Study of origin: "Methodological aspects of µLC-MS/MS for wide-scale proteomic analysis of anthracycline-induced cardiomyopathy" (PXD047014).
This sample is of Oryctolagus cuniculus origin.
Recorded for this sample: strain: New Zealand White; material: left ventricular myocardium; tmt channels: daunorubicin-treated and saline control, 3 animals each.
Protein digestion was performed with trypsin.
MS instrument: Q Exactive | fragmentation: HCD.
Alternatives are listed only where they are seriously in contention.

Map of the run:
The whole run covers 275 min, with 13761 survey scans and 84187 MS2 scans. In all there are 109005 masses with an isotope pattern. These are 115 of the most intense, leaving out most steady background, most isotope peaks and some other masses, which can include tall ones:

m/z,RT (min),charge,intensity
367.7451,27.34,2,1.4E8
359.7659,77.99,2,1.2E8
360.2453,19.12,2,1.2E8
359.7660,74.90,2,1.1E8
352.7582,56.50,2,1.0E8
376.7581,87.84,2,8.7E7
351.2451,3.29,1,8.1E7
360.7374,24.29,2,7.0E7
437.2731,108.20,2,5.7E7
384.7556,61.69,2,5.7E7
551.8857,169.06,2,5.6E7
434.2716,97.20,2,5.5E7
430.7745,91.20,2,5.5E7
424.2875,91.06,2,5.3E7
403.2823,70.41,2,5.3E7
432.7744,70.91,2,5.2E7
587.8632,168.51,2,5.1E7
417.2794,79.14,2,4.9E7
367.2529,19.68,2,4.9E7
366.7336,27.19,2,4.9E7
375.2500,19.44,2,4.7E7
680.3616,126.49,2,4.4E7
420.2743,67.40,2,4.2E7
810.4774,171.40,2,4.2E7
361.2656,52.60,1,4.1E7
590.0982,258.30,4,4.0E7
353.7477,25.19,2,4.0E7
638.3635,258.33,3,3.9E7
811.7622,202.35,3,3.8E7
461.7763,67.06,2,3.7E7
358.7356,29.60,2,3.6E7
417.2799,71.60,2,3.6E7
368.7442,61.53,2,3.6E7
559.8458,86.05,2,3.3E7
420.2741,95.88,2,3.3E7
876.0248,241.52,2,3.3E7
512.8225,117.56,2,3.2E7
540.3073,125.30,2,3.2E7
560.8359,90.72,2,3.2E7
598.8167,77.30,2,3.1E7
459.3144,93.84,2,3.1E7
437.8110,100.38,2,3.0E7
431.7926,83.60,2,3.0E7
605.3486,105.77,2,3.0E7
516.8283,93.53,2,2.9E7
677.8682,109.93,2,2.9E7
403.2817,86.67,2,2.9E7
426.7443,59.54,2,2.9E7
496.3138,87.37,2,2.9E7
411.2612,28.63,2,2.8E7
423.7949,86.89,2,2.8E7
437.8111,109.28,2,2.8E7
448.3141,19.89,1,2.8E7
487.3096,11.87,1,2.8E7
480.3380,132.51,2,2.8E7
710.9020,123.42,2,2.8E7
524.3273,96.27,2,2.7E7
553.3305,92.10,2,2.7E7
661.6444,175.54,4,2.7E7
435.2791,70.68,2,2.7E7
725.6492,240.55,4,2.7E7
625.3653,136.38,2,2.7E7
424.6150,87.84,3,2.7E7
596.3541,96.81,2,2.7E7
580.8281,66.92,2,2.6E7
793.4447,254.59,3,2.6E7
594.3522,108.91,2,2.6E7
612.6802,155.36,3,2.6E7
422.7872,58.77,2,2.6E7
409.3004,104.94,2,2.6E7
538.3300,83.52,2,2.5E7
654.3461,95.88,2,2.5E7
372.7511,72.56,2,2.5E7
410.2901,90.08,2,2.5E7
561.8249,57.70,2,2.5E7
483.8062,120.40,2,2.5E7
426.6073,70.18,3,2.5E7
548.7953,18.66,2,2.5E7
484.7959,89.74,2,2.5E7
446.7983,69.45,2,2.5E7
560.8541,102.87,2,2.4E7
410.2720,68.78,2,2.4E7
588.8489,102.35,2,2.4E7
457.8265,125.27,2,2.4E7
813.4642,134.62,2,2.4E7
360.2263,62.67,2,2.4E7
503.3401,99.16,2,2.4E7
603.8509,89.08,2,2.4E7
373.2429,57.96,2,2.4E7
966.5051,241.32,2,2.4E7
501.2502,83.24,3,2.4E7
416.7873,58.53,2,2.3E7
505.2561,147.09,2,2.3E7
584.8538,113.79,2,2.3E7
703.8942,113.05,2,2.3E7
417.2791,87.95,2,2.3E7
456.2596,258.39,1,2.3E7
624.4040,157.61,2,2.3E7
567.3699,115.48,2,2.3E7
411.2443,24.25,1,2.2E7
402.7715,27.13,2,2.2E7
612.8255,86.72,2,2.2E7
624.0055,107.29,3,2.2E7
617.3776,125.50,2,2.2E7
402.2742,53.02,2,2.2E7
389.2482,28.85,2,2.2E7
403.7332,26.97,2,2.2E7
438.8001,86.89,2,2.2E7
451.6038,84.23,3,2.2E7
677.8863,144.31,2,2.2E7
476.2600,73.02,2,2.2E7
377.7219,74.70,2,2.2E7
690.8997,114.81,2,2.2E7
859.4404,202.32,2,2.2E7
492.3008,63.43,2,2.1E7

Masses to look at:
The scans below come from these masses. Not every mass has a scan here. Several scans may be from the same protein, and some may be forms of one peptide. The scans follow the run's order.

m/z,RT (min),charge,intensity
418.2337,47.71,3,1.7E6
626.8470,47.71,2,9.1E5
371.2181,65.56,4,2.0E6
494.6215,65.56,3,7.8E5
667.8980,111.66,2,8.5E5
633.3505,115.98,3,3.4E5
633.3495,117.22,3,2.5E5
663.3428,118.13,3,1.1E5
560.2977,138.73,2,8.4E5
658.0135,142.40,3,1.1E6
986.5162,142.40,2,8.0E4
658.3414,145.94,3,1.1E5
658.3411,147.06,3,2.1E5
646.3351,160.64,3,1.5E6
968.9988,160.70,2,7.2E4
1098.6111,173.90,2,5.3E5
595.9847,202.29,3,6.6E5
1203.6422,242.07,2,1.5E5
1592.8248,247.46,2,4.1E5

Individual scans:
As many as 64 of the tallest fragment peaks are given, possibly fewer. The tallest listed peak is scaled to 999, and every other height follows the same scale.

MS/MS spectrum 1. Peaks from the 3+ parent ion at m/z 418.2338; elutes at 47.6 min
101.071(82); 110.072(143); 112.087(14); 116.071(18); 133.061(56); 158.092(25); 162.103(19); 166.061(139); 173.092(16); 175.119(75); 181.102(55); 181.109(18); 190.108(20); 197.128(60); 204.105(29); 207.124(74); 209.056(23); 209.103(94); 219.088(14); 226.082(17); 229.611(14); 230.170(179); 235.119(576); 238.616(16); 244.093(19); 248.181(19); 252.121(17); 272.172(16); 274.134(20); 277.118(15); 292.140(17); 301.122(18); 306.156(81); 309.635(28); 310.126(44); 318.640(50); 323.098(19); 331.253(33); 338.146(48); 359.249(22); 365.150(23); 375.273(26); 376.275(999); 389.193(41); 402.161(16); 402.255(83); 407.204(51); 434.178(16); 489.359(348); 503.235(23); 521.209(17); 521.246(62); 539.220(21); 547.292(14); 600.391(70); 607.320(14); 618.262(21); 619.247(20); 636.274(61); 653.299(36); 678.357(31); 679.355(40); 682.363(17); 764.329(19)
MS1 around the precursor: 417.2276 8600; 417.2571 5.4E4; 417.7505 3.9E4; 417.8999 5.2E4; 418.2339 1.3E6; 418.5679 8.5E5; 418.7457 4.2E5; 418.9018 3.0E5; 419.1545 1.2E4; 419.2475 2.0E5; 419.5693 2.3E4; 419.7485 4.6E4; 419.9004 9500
Possible identities:
1. HEASNPQLK[+229.1629] (confidence 95%)
From: Stress-induced-phosphoprotein 1 (STIP1, A0A5F9C7Q4)
Ion assignments: 376.275 = y1; 489.359 = y2; 338.146 = b3; 539.220 = b5; 636.274 = b6; 318.640 = b6^2; 764.329 = b7; 359.249 = y1-17; 600.391 = y3-17; 521.209 = b5-18; 618.262 = b6-18; 619.247 = b6-17; 309.635 = b6-18^2; 310.126 = b6-17^2; 402.161 = internal EASN; 101.071 = imm. Q; 110.072 = imm. H; 230.170 = cleaved tag

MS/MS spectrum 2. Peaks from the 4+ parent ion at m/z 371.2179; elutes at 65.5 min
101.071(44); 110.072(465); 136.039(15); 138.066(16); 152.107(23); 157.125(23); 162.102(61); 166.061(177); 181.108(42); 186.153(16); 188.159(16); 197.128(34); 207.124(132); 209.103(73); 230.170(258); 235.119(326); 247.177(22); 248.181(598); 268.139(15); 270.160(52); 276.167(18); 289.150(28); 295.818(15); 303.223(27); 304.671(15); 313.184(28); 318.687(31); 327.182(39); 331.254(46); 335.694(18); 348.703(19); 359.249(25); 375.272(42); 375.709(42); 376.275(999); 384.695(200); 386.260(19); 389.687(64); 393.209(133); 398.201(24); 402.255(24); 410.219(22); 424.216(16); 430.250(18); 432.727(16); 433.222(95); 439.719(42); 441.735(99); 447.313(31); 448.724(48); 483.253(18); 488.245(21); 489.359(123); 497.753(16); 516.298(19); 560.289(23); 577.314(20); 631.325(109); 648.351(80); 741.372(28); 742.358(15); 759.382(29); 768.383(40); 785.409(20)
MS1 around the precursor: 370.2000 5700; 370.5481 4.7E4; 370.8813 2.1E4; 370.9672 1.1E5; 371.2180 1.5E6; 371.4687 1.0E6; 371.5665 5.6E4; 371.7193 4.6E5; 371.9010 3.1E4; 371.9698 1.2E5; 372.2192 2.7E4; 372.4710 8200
Possible identities:
1. [+229.1629]-HEASNPQLK[+229.1629] (confidence 45%)
2. [+229.1629]-PHATNDQLK[+229.1629] (confidence 30%)
3. anything else (confidence 25%)
From: Stress-induced-phosphoprotein 1 (STIP1, A0A5F9C7Q4), if the peptide is right
Ion assignments (first sequence): 376.275 = y1; 489.359 = y2; 768.383 = b5; 384.695 = b5^2; 433.222 = b6^2; 359.249 = y1-17; 424.216 = b6-18^2; 488.245 = b7-18^2; 101.071 = imm. Q; 110.072 = imm. H; 230.170 = cleaved tag

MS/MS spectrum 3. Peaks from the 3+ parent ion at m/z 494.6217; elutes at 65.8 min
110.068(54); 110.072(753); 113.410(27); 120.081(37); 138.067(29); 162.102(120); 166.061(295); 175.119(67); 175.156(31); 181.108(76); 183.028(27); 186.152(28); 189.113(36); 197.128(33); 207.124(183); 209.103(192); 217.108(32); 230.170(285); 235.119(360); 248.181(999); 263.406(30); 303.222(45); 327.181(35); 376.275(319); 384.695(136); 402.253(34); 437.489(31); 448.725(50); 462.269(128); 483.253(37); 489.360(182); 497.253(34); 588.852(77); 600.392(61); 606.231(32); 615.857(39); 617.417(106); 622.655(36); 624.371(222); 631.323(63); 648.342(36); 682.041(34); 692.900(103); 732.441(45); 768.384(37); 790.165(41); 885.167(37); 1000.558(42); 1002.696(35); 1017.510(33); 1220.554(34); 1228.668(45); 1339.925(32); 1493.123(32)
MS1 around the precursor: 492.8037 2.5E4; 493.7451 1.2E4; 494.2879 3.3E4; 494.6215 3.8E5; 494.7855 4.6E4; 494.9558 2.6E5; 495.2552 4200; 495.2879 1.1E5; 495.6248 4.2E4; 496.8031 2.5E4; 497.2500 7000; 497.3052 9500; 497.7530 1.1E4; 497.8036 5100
Relative to scan 1, this peptide measures about 229.16 Da heavier. Recurring here: that scan's y1 and y2. Shifted by that mass: that scan's b5 to 768.384.
Possible identities:
1. [+229.1629]-HEASNPQLK[+229.1629] (confidence 60%)
2. [+229.1629]-PHATNDQLK[+229.1629] (confidence 15%)
3. anything else (confidence 25%)
From: Stress-induced-phosphoprotein 1 (STIP1, A0A5F9C7Q4), if the peptide is right
Ion assignments (first sequence): 376.275 = y1; 489.360 = y2; 617.417 = y3; 768.384 = b5; 384.695 = b5^2; 497.253 = b7^2; 600.392 = y3-17; 110.072 = imm. H; 230.170 = cleaved tag

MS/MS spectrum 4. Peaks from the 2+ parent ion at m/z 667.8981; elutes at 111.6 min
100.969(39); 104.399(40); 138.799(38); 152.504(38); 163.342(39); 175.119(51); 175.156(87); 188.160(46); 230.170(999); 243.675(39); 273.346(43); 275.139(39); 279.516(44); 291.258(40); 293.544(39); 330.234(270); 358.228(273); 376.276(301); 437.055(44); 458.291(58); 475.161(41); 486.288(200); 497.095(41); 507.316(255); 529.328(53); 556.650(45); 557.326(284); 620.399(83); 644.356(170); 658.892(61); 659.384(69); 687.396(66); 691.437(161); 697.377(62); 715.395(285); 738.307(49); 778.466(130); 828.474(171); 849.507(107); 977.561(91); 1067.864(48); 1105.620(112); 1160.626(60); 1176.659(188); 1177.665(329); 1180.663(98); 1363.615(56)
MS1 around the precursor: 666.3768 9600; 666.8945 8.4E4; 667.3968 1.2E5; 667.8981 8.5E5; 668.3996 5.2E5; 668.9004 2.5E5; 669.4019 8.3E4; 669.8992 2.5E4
Possible identities:
1. [+229.1629]-QQASAIMK[+229.1629] (confidence 99%)
From: Myozenin 2 (MYOZ2, G1SW85)
Ion assignments: 376.276 = y1; 507.316 = y2; 620.399 = y3; 691.437 = y4; 778.466 = y5; 849.507 = y6; 977.561 = y7; 358.228 = b1; 486.288 = b2; 557.326 = b3; 644.356 = b4; 715.395 = b5; 828.474 = b6; 697.377 = b5-18; 330.234 = a1; 458.291 = a2; 529.328 = a3; 687.396 = a5; 658.892 = parent-18^2; 659.384 = parent-17^2; 230.170 = cleaved tag

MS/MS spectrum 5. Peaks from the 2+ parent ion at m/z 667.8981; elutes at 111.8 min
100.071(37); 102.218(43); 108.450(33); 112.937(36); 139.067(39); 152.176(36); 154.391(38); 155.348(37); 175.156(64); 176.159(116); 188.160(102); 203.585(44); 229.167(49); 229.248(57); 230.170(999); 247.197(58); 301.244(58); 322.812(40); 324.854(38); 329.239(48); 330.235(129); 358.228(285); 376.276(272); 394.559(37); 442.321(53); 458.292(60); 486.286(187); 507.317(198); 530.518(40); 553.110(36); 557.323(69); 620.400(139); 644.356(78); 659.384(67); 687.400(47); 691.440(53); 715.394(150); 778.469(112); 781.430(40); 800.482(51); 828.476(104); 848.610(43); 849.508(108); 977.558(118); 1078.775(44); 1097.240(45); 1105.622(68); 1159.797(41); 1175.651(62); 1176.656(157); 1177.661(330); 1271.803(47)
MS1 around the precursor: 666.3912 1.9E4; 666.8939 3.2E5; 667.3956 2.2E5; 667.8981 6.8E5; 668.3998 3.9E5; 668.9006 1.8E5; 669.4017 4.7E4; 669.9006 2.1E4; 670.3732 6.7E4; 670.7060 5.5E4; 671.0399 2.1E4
Same precursor as scan 4 and at about the same time. The peaks in common include scan 4's b6, y1, y2, y3, y4, y5, y6 and y7.
Possible identities:
1. [+229.1629]-QQASAIMK[+229.1629] (confidence 99%)
From: Myozenin 2 (MYOZ2, G1SW85)
Ion assignments: 376.276 = y1; 507.317 = y2; 620.400 = y3; 691.440 = y4; 778.469 = y5; 849.508 = y6; 977.558 = y7; 358.228 = b1; 486.286 = b2; 557.323 = b3; 644.356 = b4; 715.394 = b5; 828.476 = b6; 330.235 = a1; 458.292 = a2; 687.400 = a5; 800.482 = a6; 659.384 = parent-17^2; 230.170 = cleaved tag

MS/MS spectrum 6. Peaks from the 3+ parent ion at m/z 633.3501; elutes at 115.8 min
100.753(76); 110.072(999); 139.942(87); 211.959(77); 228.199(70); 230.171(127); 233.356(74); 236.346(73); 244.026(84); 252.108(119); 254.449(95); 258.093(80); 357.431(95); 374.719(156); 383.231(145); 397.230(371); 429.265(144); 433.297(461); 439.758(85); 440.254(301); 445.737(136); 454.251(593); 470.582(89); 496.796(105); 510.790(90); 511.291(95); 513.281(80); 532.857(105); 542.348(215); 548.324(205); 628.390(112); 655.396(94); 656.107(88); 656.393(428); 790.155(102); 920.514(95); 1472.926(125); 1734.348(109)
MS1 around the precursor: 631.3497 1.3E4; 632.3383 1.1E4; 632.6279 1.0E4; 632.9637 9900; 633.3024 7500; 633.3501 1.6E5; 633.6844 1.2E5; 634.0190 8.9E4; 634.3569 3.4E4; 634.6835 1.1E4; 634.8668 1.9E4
Possible identities:
1. [+229.1629]-AQINHNIAMQN[+0.9840]GK[+229.1629] (confidence 90%)
From: Myozenin 2 (MYOZ2, G1SW85)
Ion assignments: 433.297 = y2; 548.324 = y3; 429.265 = b2; 542.348 = b3; 656.393 = b4; 397.230 = b5^2; 454.251 = b6^2; 510.790 = b7^2; 445.737 = b6-17^2; 252.108 = internal NH; 110.072 = imm. H; 230.171 = cleaved tag; 511.291 = b7^2 M+1

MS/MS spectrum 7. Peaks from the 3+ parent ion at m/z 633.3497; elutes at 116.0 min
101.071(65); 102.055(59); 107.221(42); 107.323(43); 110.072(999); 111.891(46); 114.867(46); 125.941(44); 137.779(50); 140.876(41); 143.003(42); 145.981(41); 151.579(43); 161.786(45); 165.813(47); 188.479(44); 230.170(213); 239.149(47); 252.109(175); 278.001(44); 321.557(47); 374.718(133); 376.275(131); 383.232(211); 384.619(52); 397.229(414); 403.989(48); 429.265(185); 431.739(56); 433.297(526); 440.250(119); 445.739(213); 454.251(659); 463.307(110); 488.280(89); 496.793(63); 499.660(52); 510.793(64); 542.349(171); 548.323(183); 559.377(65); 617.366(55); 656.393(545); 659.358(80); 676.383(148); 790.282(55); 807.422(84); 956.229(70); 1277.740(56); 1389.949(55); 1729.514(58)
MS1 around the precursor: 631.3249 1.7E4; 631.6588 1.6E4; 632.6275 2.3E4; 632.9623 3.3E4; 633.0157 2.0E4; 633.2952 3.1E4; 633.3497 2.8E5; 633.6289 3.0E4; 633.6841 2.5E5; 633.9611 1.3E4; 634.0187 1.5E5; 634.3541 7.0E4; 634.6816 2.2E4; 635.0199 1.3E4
The same precursor as scan 6 and at about the same time. Recurring here: that scan's b2, b3, b4, b5^2, b6^2, b7^2, y2 and y3.
Possible identities:
1. [+229.1629]-AQINHNIAMQN[+0.9840]GK[+229.1629] (confidence 99%)
From: Myozenin 2 (MYOZ2, G1SW85)
Ion assignments: 376.275 = y1; 433.297 = y2; 548.323 = y3; 676.383 = y4; 807.422 = y5; 429.265 = b2; 542.349 = b3; 656.393 = b4; 397.229 = b5^2; 454.251 = b6^2; 510.793 = b7^2; 659.358 = y4-17; 445.739 = b6-17^2; 252.109 = internal NH; 101.071 = imm. Q; 110.072 = imm. H; 230.170 = cleaved tag

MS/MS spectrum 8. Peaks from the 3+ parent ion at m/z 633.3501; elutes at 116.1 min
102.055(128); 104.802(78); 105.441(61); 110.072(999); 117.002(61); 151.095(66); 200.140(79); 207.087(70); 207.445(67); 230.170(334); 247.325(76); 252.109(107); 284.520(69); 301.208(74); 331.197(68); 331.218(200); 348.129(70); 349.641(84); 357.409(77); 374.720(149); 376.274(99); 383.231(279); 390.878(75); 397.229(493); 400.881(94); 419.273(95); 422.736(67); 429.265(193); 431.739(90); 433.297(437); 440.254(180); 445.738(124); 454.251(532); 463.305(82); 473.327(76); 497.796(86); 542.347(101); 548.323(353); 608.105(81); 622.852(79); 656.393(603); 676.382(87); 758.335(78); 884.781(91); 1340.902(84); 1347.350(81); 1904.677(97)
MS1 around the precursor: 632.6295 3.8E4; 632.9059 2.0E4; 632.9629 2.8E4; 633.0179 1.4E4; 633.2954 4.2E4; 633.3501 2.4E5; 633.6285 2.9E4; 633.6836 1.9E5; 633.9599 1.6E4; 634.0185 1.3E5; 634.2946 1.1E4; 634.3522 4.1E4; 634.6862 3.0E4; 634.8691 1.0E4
Same precursor as scan 6 and at about the same time. Recurring here: scan 6's b2, b3, b4, b5^2, b6^2, y2 and y3.
Possible identities:
1. [+229.1629]-AQINHNIAMQN[+0.9840]GK[+229.1629] (confidence 90%)
From: Myozenin 2 (MYOZ2, G1SW85)
Ion assignments: 376.274 = y1; 433.297 = y2; 548.323 = y3; 676.382 = y4; 301.208 = b1; 429.265 = b2; 542.347 = b3; 656.393 = b4; 397.229 = b5^2; 454.251 = b6^2; 445.738 = b6-17^2; 252.109 = internal NH; 110.072 = imm. H; 230.170 = cleaved tag

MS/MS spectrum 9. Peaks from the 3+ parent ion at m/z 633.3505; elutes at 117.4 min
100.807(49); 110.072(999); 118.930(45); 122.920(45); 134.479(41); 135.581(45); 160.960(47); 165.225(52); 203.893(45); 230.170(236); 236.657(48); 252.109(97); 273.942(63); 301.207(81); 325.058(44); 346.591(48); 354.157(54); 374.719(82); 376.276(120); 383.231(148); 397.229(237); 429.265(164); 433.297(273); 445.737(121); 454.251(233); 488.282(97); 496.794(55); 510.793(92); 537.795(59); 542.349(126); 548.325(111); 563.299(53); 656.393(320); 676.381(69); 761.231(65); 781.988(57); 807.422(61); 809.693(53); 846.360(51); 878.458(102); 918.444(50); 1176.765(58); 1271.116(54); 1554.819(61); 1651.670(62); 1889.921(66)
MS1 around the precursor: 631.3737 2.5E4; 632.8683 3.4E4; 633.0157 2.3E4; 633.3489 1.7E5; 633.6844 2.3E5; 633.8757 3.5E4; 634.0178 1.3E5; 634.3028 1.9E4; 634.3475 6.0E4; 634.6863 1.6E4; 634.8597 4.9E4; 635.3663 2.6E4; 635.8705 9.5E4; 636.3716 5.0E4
Same precursor as scan 6, but 2 min later. Shared peaks include that scan's b2, b3, b4, b5^2, b6^2, b7^2, y2 and y3.
Possible identities:
1. [+229.1629]-AQINHNIAMQN[+0.9840]GK[+229.1629] (confidence 99%)
From: Myozenin 2 (MYOZ2, G1SW85)
Ion assignments: 376.276 = y1; 433.297 = y2; 548.325 = y3; 676.381 = y4; 807.422 = y5; 878.458 = y6; 301.207 = b1; 429.265 = b2; 542.349 = b3; 656.393 = b4; 397.229 = b5^2; 454.251 = b6^2; 510.793 = b7^2; 445.737 = b6-17^2; 537.795 = b8-17^2; 252.109 = internal NH; 110.072 = imm. H; 230.170 = cleaved tag

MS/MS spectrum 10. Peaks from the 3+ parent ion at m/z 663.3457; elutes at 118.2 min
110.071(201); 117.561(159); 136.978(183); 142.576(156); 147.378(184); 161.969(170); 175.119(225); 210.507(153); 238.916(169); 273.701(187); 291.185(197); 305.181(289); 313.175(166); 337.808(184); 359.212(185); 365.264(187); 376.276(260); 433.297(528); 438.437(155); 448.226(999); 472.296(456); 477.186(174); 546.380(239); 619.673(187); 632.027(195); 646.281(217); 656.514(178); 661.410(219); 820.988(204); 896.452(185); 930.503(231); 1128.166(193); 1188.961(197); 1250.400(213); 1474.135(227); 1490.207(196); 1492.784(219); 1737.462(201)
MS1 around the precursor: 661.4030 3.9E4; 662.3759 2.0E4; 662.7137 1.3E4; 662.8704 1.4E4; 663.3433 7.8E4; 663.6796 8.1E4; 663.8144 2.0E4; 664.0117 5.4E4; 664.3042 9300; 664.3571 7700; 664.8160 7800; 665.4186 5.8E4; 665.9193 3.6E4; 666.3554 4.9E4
Possible identities:
1. [+229.1629]-EIHGNDVEGM[+15.9949]DLGK[+229.1629] (confidence 99%)
From: Myozenin 2 (MYOZ2, G1SW85)
Ion assignments: 376.276 = y1; 433.297 = y2; 546.380 = y3; 661.410 = y4; 359.212 = b1; 472.296 = b2; 305.181 = b3^2; 448.226 = b6^2; 930.503 = y7-64; 110.071 = imm. H

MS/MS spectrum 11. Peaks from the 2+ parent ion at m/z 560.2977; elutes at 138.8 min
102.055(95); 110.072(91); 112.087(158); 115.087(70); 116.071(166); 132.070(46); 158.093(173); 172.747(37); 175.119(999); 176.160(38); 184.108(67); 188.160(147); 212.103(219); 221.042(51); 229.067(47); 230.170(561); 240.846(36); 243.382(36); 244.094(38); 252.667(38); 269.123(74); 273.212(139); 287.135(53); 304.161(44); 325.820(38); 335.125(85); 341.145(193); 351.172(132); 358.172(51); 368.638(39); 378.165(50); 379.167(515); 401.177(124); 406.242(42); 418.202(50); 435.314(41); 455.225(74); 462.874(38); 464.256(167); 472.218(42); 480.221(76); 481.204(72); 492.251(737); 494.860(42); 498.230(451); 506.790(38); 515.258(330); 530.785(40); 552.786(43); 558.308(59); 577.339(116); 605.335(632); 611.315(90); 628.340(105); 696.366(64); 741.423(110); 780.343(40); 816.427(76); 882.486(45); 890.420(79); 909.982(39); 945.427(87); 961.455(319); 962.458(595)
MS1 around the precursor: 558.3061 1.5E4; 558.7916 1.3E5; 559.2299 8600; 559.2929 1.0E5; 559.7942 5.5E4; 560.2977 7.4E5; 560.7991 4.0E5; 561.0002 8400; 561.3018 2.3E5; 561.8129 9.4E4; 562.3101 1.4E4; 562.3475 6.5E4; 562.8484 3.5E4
Possible identities:
1. [+229.1629]-C[+45.9877]IIPNER (confidence 99%)
From: Myosin heavy chain (myh6, Q9MYS5)
Ion assignments: 175.119 = y1; 304.161 = y2; 418.202 = y3; 515.258 = y4; 628.340 = y5; 741.423 = y6; 379.167 = b1; 492.251 = b2; 605.335 = b3; 816.427 = b5; 158.093 = y1-17; 287.135 = y2-17; 401.177 = y3-17; 498.230 = y4-17; 611.315 = y5-17; 351.172 = a1; 464.256 = a2; 577.339 = a3; 184.108 = internal PN-28; 212.103 = internal PN; 244.094 = internal NE; 341.145 = internal PNE; 102.055 = imm. E; 112.087 = imm. R-17; 230.170 = cleaved tag

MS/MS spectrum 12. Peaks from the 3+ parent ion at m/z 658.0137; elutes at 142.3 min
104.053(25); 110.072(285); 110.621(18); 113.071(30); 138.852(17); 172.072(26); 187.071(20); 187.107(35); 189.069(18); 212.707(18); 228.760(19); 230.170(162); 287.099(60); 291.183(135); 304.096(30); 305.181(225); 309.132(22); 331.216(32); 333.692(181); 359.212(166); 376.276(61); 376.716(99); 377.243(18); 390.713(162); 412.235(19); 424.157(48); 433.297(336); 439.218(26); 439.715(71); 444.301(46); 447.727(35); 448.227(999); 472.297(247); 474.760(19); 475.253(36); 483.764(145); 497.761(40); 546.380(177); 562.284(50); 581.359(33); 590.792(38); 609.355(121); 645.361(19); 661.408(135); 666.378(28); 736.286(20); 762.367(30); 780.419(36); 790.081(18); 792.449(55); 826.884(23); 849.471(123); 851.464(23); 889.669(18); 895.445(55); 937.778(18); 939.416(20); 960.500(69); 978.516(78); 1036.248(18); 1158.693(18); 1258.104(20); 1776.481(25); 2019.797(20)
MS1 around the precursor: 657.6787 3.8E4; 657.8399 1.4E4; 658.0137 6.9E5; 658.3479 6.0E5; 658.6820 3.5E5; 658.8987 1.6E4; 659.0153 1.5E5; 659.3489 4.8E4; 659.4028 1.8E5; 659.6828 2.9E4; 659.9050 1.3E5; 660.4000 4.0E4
Compared with scan 10, the neutral mass is about 16.00 Da lighter. The peaks in common include that scan's b1, b2, b3^2, b6^2, y1, y2, y3 and y4.
Possible identities:
1. [+229.1629]-EIHGNDVEGMDLGK[+229.1629] (confidence 99%)
From: Myozenin 2 (MYOZ2, G1SW85)
Ion assignments: 376.276 = y1; 433.297 = y2; 546.380 = y3; 661.408 = y4; 792.449 = y5; 849.471 = y6; 978.516 = y7; 359.212 = b1; 472.297 = b2; 609.355 = b3; 305.181 = b3^2; 666.378 = b4; 333.692 = b4^2; 780.419 = b5; 390.713 = b5^2; 895.445 = b6; 448.227 = b6^2; 497.761 = b7^2; 562.284 = b8^2; 590.792 = b9^2; 960.500 = y7-18; 439.218 = b6-18^2; 439.715 = b6-17^2; 331.216 = a1; 444.301 = a2; 581.359 = a3; 172.072 = internal GN; 187.071 = internal EG; 189.069 = internal GM; 287.099 = internal GND; 304.096 = internal GMD; 309.132 = internal HGN; 424.157 = internal HGND; 104.053 = imm. M; 110.072 = imm. H; 230.170 = cleaved tag

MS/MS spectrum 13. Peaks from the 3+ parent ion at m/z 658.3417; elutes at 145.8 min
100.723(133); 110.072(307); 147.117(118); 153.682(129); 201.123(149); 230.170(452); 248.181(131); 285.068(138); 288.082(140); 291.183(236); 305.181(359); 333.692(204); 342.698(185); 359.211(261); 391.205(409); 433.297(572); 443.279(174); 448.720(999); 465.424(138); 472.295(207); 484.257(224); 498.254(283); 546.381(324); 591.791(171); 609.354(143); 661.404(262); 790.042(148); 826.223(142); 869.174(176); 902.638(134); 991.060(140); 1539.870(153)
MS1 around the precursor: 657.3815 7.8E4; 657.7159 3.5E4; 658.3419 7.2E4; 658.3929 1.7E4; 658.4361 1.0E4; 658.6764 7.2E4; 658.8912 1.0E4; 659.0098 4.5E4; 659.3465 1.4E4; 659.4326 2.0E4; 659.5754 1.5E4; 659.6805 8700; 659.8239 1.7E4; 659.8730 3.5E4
Compared with scan 12, this peptide measures about 0.98 Da heavier. Recurring here: that scan's b1, b2, b3, b3^2, b4^2, y2, y3 and y4. Moved by the same mass, divided by the ion's charge: that scan's b5^2 to 391.205, b6^2 to 448.720, b7^2 to 498.254.
Possible identities:
1. [+229.1629]-EIHGN[+0.9840]DVEGMDLGK[+229.1629] (confidence 99%)
From: Myozenin 2 (MYOZ2, G1SW85)
Ion assignments: 433.297 = y2; 546.381 = y3; 661.404 = y4; 359.211 = b1; 472.295 = b2; 609.354 = b3; 305.181 = b3^2; 333.692 = b4^2; 391.205 = b5^2; 448.720 = b6^2; 498.254 = b7^2; 288.082 = internal GN[+0.9840]D; 110.072 = imm. H; 230.170 = cleaved tag

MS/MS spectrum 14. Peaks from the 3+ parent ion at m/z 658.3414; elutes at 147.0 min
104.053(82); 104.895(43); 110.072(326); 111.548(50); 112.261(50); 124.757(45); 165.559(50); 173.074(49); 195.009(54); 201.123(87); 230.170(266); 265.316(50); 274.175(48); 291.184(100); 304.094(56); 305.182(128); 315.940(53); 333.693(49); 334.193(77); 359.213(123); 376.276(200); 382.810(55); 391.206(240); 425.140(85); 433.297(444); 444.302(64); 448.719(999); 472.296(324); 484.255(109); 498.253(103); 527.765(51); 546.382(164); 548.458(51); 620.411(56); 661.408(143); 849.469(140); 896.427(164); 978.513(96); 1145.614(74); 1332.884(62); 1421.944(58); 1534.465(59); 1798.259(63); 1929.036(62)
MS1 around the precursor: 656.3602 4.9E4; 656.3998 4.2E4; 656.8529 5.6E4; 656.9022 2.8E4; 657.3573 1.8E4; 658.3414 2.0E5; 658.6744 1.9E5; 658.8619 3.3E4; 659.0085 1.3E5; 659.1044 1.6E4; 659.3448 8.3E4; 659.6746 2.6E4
Same precursor as scan 13. Shared peaks include that scan's b3^2, b4^2, b5^2, b6^2, b7^2, y2, y3 and y4.
Possible identities:
1. [+229.1629]-EIHGN[+0.9840]DVEGMDLGK[+229.1629] (confidence 99%)
From: Myozenin 2 (MYOZ2, G1SW85)
Ion assignments: 376.276 = y1; 433.297 = y2; 546.382 = y3; 661.408 = y4; 849.469 = y6; 978.513 = y7; 359.213 = b1; 472.296 = b2; 305.182 = b3^2; 333.693 = b4^2; 391.206 = b5^2; 896.427 = b6; 448.719 = b6^2; 498.253 = b7^2; 444.302 = a2; 304.094 = internal GMD; 425.140 = internal HGN[+0.9840]D; 104.053 = imm. M; 110.072 = imm. H; 230.170 = cleaved tag

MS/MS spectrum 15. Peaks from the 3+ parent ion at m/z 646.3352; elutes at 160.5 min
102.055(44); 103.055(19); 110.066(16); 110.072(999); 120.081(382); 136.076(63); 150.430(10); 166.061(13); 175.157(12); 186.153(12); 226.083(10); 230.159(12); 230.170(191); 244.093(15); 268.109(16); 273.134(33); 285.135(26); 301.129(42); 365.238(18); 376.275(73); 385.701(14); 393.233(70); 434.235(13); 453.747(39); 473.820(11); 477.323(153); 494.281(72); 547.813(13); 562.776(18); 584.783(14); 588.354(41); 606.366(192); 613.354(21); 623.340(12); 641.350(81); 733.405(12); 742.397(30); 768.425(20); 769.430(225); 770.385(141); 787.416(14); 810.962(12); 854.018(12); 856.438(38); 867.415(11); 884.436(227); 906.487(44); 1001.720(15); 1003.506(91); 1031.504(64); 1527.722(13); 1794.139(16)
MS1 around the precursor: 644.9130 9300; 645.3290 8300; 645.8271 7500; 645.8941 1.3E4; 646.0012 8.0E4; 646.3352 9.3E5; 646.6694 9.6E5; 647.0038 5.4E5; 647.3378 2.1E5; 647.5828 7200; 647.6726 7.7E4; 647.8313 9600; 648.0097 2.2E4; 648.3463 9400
Possible identities:
1. [+229.1629]-YTFENFHYETK[+229.1629] (confidence 99%)
From: Myozenin 2 (MYOZ2, G1SW85)
Ion assignments: 376.275 = y1; 477.323 = y2; 606.366 = y3; 769.430 = y4; 906.487 = y5; 453.747 = y5^2; 393.233 = b1; 494.281 = b2; 641.350 = b3; 770.385 = b4; 884.436 = b5; 1031.504 = b6; 584.783 = b7^2; 230.159 = y2-18^2; 588.354 = y3-18; 1527.722 = y10-17; 623.340 = b3-18; 867.415 = b5-17; 365.238 = a1; 613.354 = a3; 742.397 = a4; 856.438 = a5; 1003.506 = a6; 226.083 = internal EN-18; 244.093 = internal EN; 273.134 = internal HY-28; 285.135 = internal FH; 301.129 = internal HY; 102.055 = imm. E; 110.072 = imm. H; 120.081 = imm. F; 136.076 = imm. Y; 230.170 = cleaved tag

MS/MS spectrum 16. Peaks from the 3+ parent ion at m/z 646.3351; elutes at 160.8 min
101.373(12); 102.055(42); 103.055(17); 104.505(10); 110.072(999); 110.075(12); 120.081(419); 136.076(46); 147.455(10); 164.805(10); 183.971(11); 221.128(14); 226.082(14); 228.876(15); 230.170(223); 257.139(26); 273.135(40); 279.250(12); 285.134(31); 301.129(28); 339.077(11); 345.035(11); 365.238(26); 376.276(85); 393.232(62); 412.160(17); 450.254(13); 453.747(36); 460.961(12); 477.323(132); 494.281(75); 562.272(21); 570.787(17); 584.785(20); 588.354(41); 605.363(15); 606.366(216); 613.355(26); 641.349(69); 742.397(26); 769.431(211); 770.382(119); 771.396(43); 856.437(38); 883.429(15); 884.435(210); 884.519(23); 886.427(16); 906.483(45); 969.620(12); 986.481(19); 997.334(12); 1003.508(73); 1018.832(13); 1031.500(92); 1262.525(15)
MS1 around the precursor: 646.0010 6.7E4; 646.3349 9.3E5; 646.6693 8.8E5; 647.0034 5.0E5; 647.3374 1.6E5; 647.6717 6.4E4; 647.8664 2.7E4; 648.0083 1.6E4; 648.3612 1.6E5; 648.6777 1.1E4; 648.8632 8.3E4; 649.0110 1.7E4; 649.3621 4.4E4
Same precursor as scan 15 and at about the same time. Recurring here: that scan's b6, b7^2, y1, y2, y3, y4, y5 and y5^2.
Possible identities:
1. [+229.1629]-YTFENFHYETK[+229.1629] (confidence 99%)
From: Myozenin 2 (MYOZ2, G1SW85)
Ion assignments: 376.276 = y1; 477.323 = y2; 606.366 = y3; 769.431 = y4; 906.483 = y5; 453.747 = y5^2; 393.232 = b1; 494.281 = b2; 641.349 = b3; 884.435 = b5; 1031.500 = b6; 584.785 = b7^2; 588.354 = y3-18; 365.238 = a1; 613.355 = a3; 856.437 = a5; 1003.508 = a6; 257.139 = internal FH-28; 273.135 = internal HY-28; 285.134 = internal FH; 301.129 = internal HY; 102.055 = imm. E; 110.072 = imm. H; 120.081 = imm. F; 136.076 = imm. Y; 230.170 = cleaved tag

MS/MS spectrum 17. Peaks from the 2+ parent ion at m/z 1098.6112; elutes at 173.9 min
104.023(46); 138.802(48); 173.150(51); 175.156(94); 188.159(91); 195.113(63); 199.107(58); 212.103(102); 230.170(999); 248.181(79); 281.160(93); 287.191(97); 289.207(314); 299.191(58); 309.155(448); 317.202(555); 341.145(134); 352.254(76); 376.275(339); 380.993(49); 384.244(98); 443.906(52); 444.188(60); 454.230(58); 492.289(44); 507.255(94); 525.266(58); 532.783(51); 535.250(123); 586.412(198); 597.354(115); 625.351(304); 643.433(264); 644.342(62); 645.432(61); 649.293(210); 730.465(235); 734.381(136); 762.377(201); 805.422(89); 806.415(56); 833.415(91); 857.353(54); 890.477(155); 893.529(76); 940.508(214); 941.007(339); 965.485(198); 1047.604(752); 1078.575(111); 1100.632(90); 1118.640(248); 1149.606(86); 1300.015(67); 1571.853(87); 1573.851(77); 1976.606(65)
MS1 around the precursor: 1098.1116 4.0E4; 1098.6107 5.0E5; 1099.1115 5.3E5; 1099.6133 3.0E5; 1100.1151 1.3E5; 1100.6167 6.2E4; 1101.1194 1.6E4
Possible identities:
1. [+229.1629]-SPPNPENIAPGYSGPLK[+229.1629] (confidence 99%)
From: Myozenin 2 (MYOZ2, G1SW85)
Ion assignments: 376.275 = y1; 586.412 = y3; 643.433 = y4; 730.465 = y5; 893.529 = y6; 1047.604 = y8; 1118.640 = y9; 1571.853 = y13; 940.508 = y16^2; 317.202 = b1; 625.351 = b4; 965.485 = b7; 1078.575 = b8; 1149.606 = b9; 1100.632 = y9-18; 289.207 = a1; 597.354 = a4; 195.113 = internal PP; 212.103 = internal PN; 309.155 = internal PPN; 341.145 = internal NPE; 454.230 = internal PENI; 525.266 = internal PENIA; 535.250 = internal PPNPE; 649.293 = internal PPNPEN; 230.170 = cleaved tag; 941.007 = y16^2 M+1

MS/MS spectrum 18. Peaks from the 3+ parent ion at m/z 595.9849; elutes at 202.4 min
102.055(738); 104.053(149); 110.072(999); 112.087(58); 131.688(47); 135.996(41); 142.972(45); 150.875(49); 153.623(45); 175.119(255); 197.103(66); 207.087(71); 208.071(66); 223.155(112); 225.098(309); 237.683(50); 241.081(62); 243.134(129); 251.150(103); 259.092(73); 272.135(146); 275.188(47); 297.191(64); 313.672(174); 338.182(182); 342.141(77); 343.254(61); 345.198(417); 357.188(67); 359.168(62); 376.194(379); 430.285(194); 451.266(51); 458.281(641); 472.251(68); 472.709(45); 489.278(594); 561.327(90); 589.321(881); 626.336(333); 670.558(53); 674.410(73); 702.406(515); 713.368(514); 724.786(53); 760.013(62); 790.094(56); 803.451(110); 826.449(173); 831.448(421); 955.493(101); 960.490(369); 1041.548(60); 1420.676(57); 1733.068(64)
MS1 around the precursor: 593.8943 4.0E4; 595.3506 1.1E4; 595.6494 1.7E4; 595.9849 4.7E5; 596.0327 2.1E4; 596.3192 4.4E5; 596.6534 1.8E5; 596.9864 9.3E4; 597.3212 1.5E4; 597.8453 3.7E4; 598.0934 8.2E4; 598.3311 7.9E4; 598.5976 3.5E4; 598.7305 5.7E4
Possible identities:
1. [+229.1629]-DIMLEELSHLSNR (confidence 99%)
From: Myozenin 2 (MYOZ2, G1SW85)
Ion assignments: 175.119 = y1; 376.194 = y3; 489.278 = y4; 626.336 = y5; 313.672 = y5^2; 713.368 = y6; 357.188 = y6^2; 826.449 = y7; 955.493 = y8; 345.198 = b1; 458.281 = b2; 589.321 = b3; 702.406 = b4; 831.448 = b5; 960.490 = b6; 272.135 = y2-17; 359.168 = y3-17; 472.251 = y4-17; 430.285 = a2; 561.327 = a3; 674.410 = a4; 803.451 = a5; 197.103 = internal SH-28; 207.087 = internal SH-18; 223.155 = internal HL-28; 225.098 = internal SH; 241.081 = internal EE-18; 243.134 = internal LE; 251.150 = internal HL; 259.092 = internal EE; 338.182 = internal LSH; 451.266 = internal LSHL; 102.055 = imm. E; 104.053 = imm. M; 110.072 = imm. H; 112.087 = imm. R-17

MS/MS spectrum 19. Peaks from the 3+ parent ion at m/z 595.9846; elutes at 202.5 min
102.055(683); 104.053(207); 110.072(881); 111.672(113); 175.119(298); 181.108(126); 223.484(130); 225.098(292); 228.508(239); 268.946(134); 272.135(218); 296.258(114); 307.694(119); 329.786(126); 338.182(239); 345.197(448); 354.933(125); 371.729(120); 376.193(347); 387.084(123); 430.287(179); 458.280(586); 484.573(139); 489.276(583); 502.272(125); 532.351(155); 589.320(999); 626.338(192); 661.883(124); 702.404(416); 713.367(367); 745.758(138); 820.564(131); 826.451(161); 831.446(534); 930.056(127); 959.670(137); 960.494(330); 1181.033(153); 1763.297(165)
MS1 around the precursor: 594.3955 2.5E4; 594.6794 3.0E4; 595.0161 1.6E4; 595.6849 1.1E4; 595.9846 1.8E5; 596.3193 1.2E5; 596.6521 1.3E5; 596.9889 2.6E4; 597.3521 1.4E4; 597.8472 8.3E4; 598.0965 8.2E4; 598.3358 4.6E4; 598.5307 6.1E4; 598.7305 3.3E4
The same precursor as scan 18 and at about the same time. The peaks in common include that scan's b5, b6, y1, y3, y4, y5, y6 and y7.
Possible identities:
1. [+229.1629]-DIMLEELSHLSNR (confidence 99%)
From: Myozenin 2 (MYOZ2, G1SW85)
Ion assignments: 175.119 = y1; 376.193 = y3; 489.276 = y4; 626.338 = y5; 713.367 = y6; 826.451 = y7; 345.197 = b1; 458.280 = b2; 589.320 = b3; 702.404 = b4; 831.446 = b5; 960.494 = b6; 272.135 = y2-17; 430.287 = a2; 225.098 = internal SH; 338.182 = internal LSH; 102.055 = imm. E; 104.053 = imm. M; 110.072 = imm. H

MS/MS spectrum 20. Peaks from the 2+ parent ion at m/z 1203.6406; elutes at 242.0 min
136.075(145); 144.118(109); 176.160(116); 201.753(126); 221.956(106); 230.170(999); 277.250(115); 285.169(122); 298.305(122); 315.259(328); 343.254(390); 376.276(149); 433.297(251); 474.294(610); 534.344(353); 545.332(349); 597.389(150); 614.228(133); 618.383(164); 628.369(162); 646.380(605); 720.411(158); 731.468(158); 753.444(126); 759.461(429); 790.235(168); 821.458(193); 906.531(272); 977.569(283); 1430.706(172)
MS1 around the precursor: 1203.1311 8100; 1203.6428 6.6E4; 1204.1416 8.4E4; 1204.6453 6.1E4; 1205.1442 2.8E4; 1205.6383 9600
Possible identities:
1. [+229.1629]-LMATLFATYASADTADTGK[+229.1629] (confidence 99%)
From: Myosin heavy chain (myh6, Q9MYS5)
Ion assignments: 376.276 = y1; 433.297 = y2; 534.344 = y3; 720.411 = y5; 821.458 = y6; 343.254 = b1; 474.294 = b2; 545.332 = b3; 646.380 = b4; 759.461 = b5; 906.531 = b6; 977.569 = b7; 628.369 = b4-18; 315.259 = a1; 618.383 = a4; 731.468 = a5; 136.075 = imm. Y; 230.170 = cleaved tag

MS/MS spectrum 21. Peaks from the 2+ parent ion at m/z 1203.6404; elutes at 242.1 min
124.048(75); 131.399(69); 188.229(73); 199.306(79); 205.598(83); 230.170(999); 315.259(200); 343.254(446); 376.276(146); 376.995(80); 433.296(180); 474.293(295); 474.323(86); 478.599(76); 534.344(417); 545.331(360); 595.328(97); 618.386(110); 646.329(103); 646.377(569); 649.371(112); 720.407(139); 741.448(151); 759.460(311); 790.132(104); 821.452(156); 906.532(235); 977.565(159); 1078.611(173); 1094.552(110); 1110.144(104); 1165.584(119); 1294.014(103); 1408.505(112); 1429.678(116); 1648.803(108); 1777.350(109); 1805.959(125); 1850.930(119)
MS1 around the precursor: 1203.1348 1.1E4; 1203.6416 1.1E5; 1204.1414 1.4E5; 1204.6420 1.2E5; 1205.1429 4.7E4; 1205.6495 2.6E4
The same precursor as scan 20 and at about the same time. The peaks in common include scan 20's b5, b6, b7, y1, y2, y3, y5 and y6.
Possible identities:
1. [+229.1629]-LMATLFATYASADTADTGK[+229.1629] (confidence 99%)
From: Myosin heavy chain (myh6, Q9MYS5)
Ion assignments: 376.276 = y1; 433.296 = y2; 534.344 = y3; 649.371 = y4; 720.407 = y5; 821.452 = y6; 1094.552 = y9; 1165.584 = y10; 1429.678 = y12; 343.254 = b1; 474.293 = b2; 545.331 = b3; 646.377 = b4; 759.460 = b5; 906.532 = b6; 977.565 = b7; 1078.611 = b8; 741.448 = b5-18; 315.259 = a1; 618.386 = a4; 230.170 = cleaved tag

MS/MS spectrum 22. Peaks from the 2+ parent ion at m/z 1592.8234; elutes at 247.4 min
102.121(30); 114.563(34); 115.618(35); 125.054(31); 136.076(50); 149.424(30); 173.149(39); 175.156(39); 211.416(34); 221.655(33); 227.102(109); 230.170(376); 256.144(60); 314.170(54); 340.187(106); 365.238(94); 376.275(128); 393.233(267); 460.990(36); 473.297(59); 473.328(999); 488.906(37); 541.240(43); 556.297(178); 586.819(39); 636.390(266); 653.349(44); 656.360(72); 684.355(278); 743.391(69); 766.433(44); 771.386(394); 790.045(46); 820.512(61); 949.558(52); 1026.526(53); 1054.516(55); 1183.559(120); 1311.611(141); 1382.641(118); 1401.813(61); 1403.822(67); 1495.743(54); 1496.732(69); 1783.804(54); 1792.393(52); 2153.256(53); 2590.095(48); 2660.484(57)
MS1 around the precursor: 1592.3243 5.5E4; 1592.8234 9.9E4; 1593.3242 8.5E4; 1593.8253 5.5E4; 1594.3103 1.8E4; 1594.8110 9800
Possible identities:
1. [+229.1629]-YYQSPWEQAIGDDPELLEALYPK[+229.1629] selected as M+1 (confidence 99%)
From: Myozenin 2 (MYOZ2, G1SW85)
Ion assignments: 376.275 = y1; 473.328 = y2; 636.390 = y3; 820.512 = y5; 949.558 = y6; 1401.813 = y10; 393.233 = b1; 556.297 = b2; 684.355 = b3; 771.386 = b4; 1054.516 = b6; 1183.559 = b7; 1311.611 = b8; 1495.743 = b10; 365.238 = a1; 656.360 = a3; 743.391 = a4; 1026.526 = a6; 227.102 = internal PE; 314.170 = internal LEA; 340.187 = internal PEL; 541.240 = internal PWEQ; 653.349 = internal PELLEA; 136.076 = imm. Y; 230.170 = cleaved tag

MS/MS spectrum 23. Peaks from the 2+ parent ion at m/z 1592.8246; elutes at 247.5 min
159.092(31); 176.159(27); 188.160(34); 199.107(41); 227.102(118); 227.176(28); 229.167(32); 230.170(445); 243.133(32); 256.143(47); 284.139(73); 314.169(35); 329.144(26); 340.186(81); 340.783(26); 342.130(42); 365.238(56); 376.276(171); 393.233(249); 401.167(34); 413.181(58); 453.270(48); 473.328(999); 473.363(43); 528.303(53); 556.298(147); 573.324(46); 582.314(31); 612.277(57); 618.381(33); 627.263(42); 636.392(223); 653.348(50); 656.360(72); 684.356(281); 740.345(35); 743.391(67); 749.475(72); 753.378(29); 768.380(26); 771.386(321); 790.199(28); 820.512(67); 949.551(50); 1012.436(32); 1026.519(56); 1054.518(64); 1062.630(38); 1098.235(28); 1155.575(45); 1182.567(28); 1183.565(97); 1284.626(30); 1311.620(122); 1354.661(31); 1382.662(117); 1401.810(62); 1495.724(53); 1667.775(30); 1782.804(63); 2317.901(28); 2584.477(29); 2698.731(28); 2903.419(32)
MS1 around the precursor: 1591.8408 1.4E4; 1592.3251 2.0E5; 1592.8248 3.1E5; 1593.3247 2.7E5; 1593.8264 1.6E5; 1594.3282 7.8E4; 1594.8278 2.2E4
Possible identities:
1. [+229.1629]-YYQSPWEQAIGDDPELLEALYPK[+229.1629] selected as M+1 (confidence 99%)
From: Myozenin 2 (MYOZ2, G1SW85)
Ion assignments: 376.276 = y1; 473.328 = y2; 636.392 = y3; 749.475 = y4; 820.512 = y5; 949.551 = y6; 1062.630 = y7; 1401.810 = y10; 393.233 = b1; 556.298 = b2; 684.356 = b3; 771.386 = b4; 1054.518 = b6; 1183.565 = b7; 1311.620 = b8; 1382.662 = b9; 1667.775 = b12; 1782.804 = b13; 618.381 = y3-18; 753.378 = b4-18; 365.238 = a1; 528.303 = a2; 656.360 = a3; 743.391 = a4; 1026.519 = a6; 1354.661 = a9; 199.107 = internal PE-28; 227.102 = internal PE; 227.176 = internal LL; 243.133 = internal EL; 256.143 = internal PW-28; 284.139 = internal PW; 314.169 = internal LEA; 329.144 = internal EQA; 340.186 = internal PEL; 342.130 = internal DPE; 401.167 = internal IGDD; 413.181 = internal PWE; 453.270 = internal PELL; 582.314 = internal PELLE; 612.277 = internal PWEQA; 653.348 = internal PELLEA; 159.092 = imm. W; 230.170 = cleaved tag

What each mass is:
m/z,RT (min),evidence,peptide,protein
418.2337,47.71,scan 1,HEASNPQLK[+229.1629],STIP1
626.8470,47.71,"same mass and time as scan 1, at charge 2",HEASNPQLK[+229.1629],STIP1
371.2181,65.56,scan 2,[+229.1629]-HEASNPQLK[+229.1629] (only a guess),"STIP1, if the peptide is right"
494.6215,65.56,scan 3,[+229.1629]-HEASNPQLK[+229.1629] (uncertain),"STIP1, if the peptide is right"
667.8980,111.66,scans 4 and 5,[+229.1629]-QQASAIMK[+229.1629],MYOZ2
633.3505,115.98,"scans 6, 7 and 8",[+229.1629]-AQINHNIAMQN[+0.9840]GK[+229.1629],MYOZ2
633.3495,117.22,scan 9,[+229.1629]-AQINHNIAMQN[+0.9840]GK[+229.1629],MYOZ2
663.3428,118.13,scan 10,[+229.1629]-EIHGNDVEGM[+15.9949]DLGK[+229.1629],MYOZ2
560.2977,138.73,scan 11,[+229.1629]-C[+45.9877]IIPNER,myh6
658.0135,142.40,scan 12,[+229.1629]-EIHGNDVEGMDLGK[+229.1629],MYOZ2
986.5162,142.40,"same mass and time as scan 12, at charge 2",[+229.1629]-EIHGNDVEGMDLGK[+229.1629],MYOZ2
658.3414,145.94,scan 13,[+229.1629]-EIHGN[+0.9840]DVEGMDLGK[+229.1629],MYOZ2
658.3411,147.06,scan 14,[+229.1629]-EIHGN[+0.9840]DVEGMDLGK[+229.1629],MYOZ2
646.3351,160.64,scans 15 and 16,[+229.1629]-YTFENFHYETK[+229.1629],MYOZ2
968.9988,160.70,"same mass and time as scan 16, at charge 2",[+229.1629]-YTFENFHYETK[+229.1629],MYOZ2
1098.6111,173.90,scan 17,[+229.1629]-SPPNPENIAPGYSGPLK[+229.1629],MYOZ2
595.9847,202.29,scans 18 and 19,[+229.1629]-DIMLEELSHLSNR,MYOZ2
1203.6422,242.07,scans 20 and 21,[+229.1629]-LMATLFATYASADTADTGK[+229.1629],myh6
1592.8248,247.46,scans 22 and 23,[+229.1629]-YYQSPWEQAIGDDPELLEALYPK[+229.1629] selected as M+1,MYOZ2

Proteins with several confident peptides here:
- Scans 4, 5, 6, 7, 8, 9, 10, 12, 13, 14, 15, 16, 17, 18, 19, 22 and 23: 7 peptides of Myozenin 2 (MYOZ2, G1SW85). These scans cover residues 13-34, 41-53, 68-91, 116-132 and 147-169 of its 264 residues.
- Scans 11, 20 and 21: 2 peptides of Myosin heavy chain (myh6, Q9MYS5). These scans cover residues 31-49 and 88-94 of its 99 residues.